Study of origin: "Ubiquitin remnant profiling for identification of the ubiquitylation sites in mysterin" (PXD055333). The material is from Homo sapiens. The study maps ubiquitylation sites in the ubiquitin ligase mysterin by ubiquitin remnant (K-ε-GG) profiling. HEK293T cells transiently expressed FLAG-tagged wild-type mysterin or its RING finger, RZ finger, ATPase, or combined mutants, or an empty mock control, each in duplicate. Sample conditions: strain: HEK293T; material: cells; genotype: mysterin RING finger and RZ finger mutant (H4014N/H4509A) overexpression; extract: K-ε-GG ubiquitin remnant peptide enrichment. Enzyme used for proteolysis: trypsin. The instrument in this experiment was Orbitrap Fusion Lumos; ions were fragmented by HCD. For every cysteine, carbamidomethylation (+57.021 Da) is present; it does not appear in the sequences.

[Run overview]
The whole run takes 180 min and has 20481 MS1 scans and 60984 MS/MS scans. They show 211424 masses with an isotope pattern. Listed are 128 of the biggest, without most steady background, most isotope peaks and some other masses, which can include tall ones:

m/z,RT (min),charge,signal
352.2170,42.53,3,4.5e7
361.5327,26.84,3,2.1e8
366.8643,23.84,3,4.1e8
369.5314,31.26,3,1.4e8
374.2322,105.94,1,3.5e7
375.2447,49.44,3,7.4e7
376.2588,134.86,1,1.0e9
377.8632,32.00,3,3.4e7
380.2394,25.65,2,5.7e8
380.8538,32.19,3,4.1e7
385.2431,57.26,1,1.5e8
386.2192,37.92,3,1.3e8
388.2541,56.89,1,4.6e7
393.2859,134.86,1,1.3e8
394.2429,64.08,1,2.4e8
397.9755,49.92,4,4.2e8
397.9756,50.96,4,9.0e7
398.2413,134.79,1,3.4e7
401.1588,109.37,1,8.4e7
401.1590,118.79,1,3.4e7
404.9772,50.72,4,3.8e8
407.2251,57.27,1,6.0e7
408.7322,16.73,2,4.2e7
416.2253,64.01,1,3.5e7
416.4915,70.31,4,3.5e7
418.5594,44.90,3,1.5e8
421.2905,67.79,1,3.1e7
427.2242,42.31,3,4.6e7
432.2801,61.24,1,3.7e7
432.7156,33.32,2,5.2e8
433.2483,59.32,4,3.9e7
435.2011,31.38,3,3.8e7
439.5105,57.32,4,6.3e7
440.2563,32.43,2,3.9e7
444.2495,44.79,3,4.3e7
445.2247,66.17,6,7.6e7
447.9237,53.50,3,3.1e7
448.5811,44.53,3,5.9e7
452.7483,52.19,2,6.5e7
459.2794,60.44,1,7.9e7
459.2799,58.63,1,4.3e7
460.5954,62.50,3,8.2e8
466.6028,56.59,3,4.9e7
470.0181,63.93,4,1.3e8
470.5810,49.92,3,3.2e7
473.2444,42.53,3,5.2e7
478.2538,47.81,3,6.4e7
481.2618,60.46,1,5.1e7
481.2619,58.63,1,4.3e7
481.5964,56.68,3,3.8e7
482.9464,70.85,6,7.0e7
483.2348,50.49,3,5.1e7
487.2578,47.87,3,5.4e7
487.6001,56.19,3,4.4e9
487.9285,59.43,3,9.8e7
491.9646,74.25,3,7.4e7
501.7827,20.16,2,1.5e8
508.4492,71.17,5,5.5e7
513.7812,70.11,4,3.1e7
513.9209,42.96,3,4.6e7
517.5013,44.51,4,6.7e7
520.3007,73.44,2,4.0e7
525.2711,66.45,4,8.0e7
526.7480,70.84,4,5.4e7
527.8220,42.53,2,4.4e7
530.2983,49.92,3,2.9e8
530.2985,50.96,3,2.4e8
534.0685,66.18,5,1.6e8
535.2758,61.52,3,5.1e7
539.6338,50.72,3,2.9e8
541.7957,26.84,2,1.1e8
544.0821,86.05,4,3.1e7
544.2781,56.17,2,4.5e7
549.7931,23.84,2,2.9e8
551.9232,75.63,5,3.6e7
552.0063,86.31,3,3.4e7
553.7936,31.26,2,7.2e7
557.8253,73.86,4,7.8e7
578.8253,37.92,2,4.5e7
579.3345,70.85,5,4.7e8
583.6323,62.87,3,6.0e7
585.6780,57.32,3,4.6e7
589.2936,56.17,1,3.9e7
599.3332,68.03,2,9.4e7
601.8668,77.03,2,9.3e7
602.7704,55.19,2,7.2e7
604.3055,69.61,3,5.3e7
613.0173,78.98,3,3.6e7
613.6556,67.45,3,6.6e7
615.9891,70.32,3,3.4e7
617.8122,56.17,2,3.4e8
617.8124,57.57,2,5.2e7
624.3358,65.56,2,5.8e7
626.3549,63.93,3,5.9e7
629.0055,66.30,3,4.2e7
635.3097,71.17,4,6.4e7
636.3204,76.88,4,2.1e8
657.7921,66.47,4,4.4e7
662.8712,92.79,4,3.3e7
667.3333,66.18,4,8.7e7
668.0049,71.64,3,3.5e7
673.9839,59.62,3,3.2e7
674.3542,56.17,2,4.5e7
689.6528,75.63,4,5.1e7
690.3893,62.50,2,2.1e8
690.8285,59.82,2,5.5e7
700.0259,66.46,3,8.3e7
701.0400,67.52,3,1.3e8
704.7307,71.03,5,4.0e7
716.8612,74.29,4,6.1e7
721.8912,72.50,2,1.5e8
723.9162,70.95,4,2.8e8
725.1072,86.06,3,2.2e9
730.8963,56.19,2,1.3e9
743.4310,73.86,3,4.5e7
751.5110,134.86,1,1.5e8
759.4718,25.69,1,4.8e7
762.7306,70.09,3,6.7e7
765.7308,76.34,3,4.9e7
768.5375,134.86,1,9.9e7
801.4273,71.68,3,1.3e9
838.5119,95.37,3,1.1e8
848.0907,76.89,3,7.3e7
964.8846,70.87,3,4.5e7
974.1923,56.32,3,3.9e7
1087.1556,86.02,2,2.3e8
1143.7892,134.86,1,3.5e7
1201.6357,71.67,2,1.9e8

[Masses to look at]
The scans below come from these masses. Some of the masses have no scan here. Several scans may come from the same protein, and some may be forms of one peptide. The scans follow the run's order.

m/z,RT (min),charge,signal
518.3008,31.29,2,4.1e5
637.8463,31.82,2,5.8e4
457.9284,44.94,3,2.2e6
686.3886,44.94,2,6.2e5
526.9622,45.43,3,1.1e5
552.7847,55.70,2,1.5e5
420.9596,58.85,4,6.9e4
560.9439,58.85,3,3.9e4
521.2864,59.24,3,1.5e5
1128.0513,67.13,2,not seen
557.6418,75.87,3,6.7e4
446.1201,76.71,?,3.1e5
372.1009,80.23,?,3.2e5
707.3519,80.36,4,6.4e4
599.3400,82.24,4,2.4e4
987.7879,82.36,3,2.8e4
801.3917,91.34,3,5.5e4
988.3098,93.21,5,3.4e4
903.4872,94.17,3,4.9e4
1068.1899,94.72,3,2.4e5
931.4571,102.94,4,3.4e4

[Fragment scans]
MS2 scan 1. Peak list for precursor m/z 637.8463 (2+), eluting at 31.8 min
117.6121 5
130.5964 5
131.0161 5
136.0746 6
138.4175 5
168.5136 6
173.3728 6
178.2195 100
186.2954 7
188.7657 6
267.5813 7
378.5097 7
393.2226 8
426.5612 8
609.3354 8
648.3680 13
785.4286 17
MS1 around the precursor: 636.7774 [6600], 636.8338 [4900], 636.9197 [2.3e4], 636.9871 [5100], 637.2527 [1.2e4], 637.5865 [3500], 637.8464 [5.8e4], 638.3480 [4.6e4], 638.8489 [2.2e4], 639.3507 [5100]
What it could be:
- GGVYLHTSAK[GG]K (favoured)
- GGVYLHTSAKK[GG] (outside chance)
Source protein: TBC1 domain family member 17 (TBC1D17, Q9HA65)
Peaks accounted for (top candidate): [(136.0746, "immonium Y"), (393.2226, "y(6) 2+"), (609.3354, "y(10) 2+"), (648.3680, "y(5)"), (785.4286, "y(6)")]

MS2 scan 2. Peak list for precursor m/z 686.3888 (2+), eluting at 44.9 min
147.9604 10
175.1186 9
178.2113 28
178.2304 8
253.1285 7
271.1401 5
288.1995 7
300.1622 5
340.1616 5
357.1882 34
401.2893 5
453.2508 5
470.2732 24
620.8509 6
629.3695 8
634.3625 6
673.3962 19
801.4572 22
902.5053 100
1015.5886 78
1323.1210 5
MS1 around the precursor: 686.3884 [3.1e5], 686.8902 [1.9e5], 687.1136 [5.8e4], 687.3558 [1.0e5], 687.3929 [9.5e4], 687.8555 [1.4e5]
What it could be:
- NK[GG]ITQSNAILR (secure)
Source protein: Glutathione S-transferase Mu 3 (GSTM3, P21266)
Peaks accounted for: [(175.1186, "y(1)"), (288.1995, "y(2)"), (340.1616, "b(2)-NH3"), (357.1882, "b(2)"), (401.2893, "y(3)"), (453.2508, "b(3)-NH3"), (470.2732, "b(3)"), (620.8509, "y(10)-NH3 2+"), (629.3695, "y(10) 2+"), (673.3962, "y(6)"), (801.4572, "y(7)"), (902.5053, "y(8)"), (1015.5886, "y(9)")]

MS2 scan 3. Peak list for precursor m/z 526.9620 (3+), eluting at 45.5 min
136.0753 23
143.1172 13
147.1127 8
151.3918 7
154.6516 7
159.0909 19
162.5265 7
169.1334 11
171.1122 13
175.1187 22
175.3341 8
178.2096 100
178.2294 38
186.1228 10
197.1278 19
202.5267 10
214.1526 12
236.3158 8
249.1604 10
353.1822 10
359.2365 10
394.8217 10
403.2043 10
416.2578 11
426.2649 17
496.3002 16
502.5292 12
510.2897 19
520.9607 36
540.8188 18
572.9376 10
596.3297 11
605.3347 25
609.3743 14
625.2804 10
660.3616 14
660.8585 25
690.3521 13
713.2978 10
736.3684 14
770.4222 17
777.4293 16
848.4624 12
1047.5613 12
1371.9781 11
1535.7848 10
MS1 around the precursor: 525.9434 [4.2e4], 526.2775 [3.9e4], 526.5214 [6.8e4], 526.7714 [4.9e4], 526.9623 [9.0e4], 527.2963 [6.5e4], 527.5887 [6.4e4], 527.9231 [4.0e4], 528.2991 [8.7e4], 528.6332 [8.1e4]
What it could be:
- QLQESAAK[GG]LHALR (secure)
Source protein: HAUS augmin-like complex subunit 7 (HAUS7, Q99871)
Peaks accounted for: [(175.1187, "y(1)"), (214.1526, "a(2)"), (353.1822, "b(3)-NH3"), (359.2365, "y(3)"), (426.2649, "y(6) 2+"), (496.3002, "y(4)"), (520.9607, "prec-H2O 3+"), (540.8188, "y(9) 2+"), (596.3297, "y(10)-H2O 2+"), (605.3347, "y(10) 2+"), (609.3743, "y(5)"), (660.3616, "y(11)-H2O 2+"), (660.8585, "y(11)-NH3 2+")]

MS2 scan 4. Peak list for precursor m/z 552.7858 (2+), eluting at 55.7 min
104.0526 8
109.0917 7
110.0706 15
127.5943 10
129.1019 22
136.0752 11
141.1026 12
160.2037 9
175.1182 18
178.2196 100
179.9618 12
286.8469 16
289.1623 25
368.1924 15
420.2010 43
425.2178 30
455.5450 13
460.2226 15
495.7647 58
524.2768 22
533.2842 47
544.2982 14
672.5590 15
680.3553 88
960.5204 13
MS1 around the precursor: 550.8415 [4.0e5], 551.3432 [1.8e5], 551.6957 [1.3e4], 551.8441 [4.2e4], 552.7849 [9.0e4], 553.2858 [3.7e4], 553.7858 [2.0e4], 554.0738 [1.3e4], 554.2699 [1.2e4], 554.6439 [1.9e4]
What it could be:
- [Gln->pyro-Glu]-QAK[GG]FIMNR (secure)
Source protein: Probable ribosome biogenesis protein RLP24 (RSL24D1, Q9UHA3)
Peaks accounted for: [(104.0526, "immonium M"), (175.1182, "y(1)"), (289.1623, "y(2)"), (420.2010, "y(3)"), (425.2178, "b(3)"), (533.2842, "y(4)"), (680.3553, "y(5)")]

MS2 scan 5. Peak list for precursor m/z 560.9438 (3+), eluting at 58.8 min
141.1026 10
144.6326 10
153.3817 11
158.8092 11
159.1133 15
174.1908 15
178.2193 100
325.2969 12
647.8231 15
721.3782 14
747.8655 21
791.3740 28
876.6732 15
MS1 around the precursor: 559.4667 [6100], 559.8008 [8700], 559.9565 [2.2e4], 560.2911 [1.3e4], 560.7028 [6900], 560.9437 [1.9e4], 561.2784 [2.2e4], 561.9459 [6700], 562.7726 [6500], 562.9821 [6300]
What it could be:
- VSAEEAMK[GG]HVYFR (probable)
Source protein: Cyclin-dependent kinase 17 (CDK17, Q00537)
Peaks accounted for: [(159.1133, "a(2)"), (647.8231, "y(9) 2+"), (721.3782, "y(5)"), (747.8655, "y(11) 2+"), (791.3740, "y(12) 2+")]

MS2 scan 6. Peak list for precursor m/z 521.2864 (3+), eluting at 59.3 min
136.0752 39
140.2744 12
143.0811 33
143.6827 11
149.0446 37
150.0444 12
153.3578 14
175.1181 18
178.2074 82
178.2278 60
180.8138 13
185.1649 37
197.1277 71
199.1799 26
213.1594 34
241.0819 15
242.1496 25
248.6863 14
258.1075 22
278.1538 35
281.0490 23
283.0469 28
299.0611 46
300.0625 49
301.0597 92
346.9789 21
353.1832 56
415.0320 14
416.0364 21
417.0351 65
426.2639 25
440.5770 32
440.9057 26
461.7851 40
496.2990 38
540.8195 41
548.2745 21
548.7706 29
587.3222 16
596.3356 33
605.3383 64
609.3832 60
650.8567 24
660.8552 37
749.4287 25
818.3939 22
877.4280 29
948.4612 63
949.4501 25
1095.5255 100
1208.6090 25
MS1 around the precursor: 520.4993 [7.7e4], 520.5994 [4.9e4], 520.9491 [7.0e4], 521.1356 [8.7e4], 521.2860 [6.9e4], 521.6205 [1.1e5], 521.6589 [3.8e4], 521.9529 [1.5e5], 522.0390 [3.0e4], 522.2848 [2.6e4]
Against scan 3, the neutral mass is about 17.03 Da lighter. Shared peaks include scan 3's y(1), y(4), y(5), y(6) 2+, y(9) 2+ and y(10) 2+.
What it could be:
- [Gln->pyro-Glu]-QLQESAAK[GG]LHALR (secure)
Source protein: HAUS augmin-like complex subunit 7 (HAUS7, Q99871)
Peaks accounted for: [(175.1181, "y(1)"), (197.1277, "a(2)"), (353.1832, "b(3)"), (426.2639, "y(6) 2+"), (461.7851, "y(7) 2+"), (496.2990, "y(4)"), (540.8195, "y(9) 2+"), (596.3356, "y(10)-H2O 2+"), (605.3383, "y(10) 2+"), (609.3832, "y(5)"), (660.8552, "y(11)-NH3 2+")]

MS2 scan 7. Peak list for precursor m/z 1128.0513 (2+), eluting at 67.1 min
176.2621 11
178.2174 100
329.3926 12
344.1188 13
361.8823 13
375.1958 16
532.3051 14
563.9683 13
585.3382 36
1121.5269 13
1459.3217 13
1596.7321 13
What it could be:
- IAAYLQSDQFCK[GG]MPINNK (uncertain)
Source protein: Glutathione S-transferase Mu 3 (GSTM3, P21266), if the peptide is right
Peaks accounted for: [(375.1958, "y(3)"), (532.3051, "b(5)"), (585.3382, "y(5)")]

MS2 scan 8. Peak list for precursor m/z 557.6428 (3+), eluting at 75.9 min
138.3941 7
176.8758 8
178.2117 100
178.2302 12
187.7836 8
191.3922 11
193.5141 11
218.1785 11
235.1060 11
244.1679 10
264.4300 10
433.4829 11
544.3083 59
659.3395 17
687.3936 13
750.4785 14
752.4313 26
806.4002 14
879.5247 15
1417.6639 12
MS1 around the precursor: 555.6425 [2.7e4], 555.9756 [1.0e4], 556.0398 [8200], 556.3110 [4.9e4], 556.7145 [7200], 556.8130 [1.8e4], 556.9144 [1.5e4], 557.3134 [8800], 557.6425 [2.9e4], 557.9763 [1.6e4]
What it could be:
- LK[GG]IPEGLFDPSNVK (probable)
Source protein: Actin-like protein 6A (ACTL6A, O96019)
Peaks accounted for: [(544.3083, "y(5)"), (659.3395, "y(6)"), (752.4313, "b(6)"), (806.4002, "y(7)")]

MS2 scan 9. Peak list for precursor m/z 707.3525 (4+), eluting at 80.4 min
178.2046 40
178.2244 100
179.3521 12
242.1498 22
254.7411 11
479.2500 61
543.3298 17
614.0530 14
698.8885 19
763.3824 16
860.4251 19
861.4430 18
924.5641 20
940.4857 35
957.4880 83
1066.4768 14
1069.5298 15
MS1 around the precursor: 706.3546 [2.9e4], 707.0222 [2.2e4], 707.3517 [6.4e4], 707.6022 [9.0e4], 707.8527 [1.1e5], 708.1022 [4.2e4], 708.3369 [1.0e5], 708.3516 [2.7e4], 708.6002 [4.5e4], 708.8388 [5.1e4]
What it could be:
- IQEMTK[GG]LGHELMLCAPDDQELLK (uncertain)
Source protein: HAUS augmin-like complex subunit 7 (HAUS7, Q99871), if the peptide is right
Peaks accounted for: [(242.1498, "b(2)"), (479.2500, "y(8) 2+"), (763.3824, "b(12) 2+"), (860.4251, "y(7)"), (940.4857, "b(7)-H2O"), (957.4880, "y(8)")]

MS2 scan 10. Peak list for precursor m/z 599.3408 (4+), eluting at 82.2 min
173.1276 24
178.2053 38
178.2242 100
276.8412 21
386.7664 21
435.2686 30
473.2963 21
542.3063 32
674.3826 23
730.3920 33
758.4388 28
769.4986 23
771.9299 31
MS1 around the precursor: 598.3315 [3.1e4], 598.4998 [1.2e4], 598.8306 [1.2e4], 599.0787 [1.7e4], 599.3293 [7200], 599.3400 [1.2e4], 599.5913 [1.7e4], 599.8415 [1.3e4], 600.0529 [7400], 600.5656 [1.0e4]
What it could be:
- IHALPESVSIFSLK[GG]EIQLQK (uncertain)
Source protein: Cyclin-dependent kinase 17 (CDK17, Q00537), if the peptide is right
Peaks accounted for: [(435.2686, "b(4)"), (674.3826, "y(10) 2+"), (730.3920, "b(7)-H2O"), (758.4388, "y(6)")]

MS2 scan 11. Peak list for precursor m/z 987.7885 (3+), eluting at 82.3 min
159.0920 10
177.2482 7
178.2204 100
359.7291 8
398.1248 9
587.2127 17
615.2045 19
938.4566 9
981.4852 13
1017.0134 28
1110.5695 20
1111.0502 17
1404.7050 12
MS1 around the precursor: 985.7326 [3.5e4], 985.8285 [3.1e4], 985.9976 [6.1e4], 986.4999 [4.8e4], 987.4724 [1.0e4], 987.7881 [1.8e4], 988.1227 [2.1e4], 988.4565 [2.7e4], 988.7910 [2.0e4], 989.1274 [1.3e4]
What it could be:
- [Gln->pyro-Glu]-QSDDWQWASASAK[GG]SEEEEKLAELAR (outside chance)
- [Gln->pyro-Glu]-QSDDWQWASASAKSEEEEK[GG]LAELAR (outside chance)
Source protein: HAUS augmin-like complex subunit 7 (HAUS7, Q99871), if the peptide is right
Peaks accounted for (top candidate): [(159.0920, "immonium W"), (587.2127, "a(5)"), (615.2045, "b(5)"), (981.4852, "y(17) 2+"), (1017.0134, "y(18) 2+")]

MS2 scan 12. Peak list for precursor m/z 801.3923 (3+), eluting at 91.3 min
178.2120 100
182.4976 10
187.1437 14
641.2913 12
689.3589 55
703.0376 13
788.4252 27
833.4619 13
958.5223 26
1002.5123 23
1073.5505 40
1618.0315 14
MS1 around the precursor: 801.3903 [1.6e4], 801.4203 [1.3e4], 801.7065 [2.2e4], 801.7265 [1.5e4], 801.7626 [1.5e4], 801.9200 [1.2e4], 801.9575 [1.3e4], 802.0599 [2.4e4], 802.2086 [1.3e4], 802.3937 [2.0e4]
What it could be:
- GK[GG]WNPDCLMIDGLVSQLGER (uncertain)
Source protein: Protein ELYS (AHCTF1, Q8WYP5), if the peptide is right
Peaks accounted for: [(689.3589, "y(6)"), (788.4252, "y(7)"), (958.5223, "y(9)"), (1073.5505, "y(10)")]

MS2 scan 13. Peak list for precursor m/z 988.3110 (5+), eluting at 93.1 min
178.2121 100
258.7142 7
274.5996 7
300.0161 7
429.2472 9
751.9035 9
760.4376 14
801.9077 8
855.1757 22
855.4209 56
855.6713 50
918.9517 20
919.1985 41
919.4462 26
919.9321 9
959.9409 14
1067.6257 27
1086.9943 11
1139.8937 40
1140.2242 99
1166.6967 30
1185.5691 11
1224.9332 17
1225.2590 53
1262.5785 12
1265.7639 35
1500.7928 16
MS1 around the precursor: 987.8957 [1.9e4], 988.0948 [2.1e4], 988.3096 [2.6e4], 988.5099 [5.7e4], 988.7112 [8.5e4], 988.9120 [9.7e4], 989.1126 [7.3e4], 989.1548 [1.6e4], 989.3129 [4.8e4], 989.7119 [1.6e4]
What it could be: not identified

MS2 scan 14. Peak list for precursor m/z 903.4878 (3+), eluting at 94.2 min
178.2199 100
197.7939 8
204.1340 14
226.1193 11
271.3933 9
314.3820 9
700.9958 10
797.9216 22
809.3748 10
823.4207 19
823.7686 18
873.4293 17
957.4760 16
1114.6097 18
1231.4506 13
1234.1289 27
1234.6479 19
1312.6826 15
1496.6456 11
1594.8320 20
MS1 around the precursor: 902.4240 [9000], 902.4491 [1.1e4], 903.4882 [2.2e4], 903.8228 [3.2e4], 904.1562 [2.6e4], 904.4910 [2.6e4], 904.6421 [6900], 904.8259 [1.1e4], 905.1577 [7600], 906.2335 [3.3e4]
What it could be:
- LKPQYLEELPGQLK[GG]QFSMFLGK (uncertain)
Source protein: Glutathione S-transferase Mu 3 (GSTM3, P21266), if the peptide is right
Peaks accounted for: [(204.1340, "y(2)"), (797.9216, "y(13) 2+"), (957.4760, "y(8)"), (1114.6097, "b(9)"), (1234.1289, "y(20) 2+"), (1312.6826, "y(10)"), (1594.8320, "y(13)")]

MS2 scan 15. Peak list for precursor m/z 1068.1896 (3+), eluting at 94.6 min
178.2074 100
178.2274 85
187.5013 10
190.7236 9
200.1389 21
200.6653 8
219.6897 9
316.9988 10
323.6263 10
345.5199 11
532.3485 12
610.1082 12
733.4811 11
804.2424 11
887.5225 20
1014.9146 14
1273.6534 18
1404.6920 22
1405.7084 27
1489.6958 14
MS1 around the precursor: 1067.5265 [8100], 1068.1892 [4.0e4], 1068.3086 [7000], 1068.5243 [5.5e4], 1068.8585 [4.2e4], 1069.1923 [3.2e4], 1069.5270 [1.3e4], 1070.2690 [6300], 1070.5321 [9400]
What it could be: unassigned

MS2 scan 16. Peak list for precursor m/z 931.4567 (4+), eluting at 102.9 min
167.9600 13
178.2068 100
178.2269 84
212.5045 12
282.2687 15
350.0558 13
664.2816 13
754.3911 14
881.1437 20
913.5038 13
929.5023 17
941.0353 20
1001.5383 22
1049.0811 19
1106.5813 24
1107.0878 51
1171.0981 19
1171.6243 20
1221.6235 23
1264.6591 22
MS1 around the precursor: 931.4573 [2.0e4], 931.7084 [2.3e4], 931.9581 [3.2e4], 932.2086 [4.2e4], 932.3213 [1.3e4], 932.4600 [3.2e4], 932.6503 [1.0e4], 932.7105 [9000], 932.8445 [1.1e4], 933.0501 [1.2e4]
What it could be:
- NCCYLWAVQSTQDSEGDVLSLHLLQLAFGNRK (uncertain)
Source protein: Protein ELYS (AHCTF1, Q8WYP5), if the peptide is right
Peaks accounted for: [(941.0353, "y(17) 2+"), (1049.0811, "y(19) 2+"), (1106.5813, "y(20) 2+"), (1107.0878, "y(20) 2+ M+1"), (1264.6591, "y(23) 2+")]

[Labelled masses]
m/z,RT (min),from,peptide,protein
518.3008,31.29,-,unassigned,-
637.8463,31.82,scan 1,GGVYLHTSAK[GG]K (site uncertain),TBC1D17
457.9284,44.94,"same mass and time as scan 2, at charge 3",NK[GG]ITQSNAILR,GSTM3
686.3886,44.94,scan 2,NK[GG]ITQSNAILR,GSTM3
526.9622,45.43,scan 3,QLQESAAK[GG]LHALR,HAUS7
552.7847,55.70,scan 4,[Gln->pyro-Glu]-QAK[GG]FIMNR,RSL24D1
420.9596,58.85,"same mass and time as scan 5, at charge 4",VSAEEAMK[GG]HVYFR,CDK17
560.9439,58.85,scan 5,VSAEEAMK[GG]HVYFR,CDK17
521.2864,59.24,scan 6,[Gln->pyro-Glu]-QLQESAAK[GG]LHALR,HAUS7
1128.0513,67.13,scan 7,IAAYLQSDQFCK[GG]MPINNK (uncertain),"GSTM3, if the peptide is right"
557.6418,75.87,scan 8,LK[GG]IPEGLFDPSNVK,ACTL6A
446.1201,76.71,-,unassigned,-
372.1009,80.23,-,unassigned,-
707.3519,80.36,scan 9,IQEMTK[GG]LGHELMLCAPDDQELLK (uncertain),"HAUS7, if the peptide is right"
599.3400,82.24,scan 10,IHALPESVSIFSLK[GG]EIQLQK (uncertain),"CDK17, if the peptide is right"
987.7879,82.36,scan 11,[Gln->pyro-Glu]-QSDDWQWASASAK[GG]SEEEEKLAELAR (only a guess),"HAUS7, if the peptide is right"
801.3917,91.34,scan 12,GK[GG]WNPDCLMIDGLVSQLGER (uncertain),"AHCTF1, if the peptide is right"
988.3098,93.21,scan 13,unassigned,-
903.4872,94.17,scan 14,LKPQYLEELPGQLK[GG]QFSMFLGK (uncertain),"GSTM3, if the peptide is right"
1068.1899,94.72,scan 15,unassigned,-
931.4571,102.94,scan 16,NCCYLWAVQSTQDSEGDVLSLHLLQLAFGNRK (uncertain),"AHCTF1, if the peptide is right"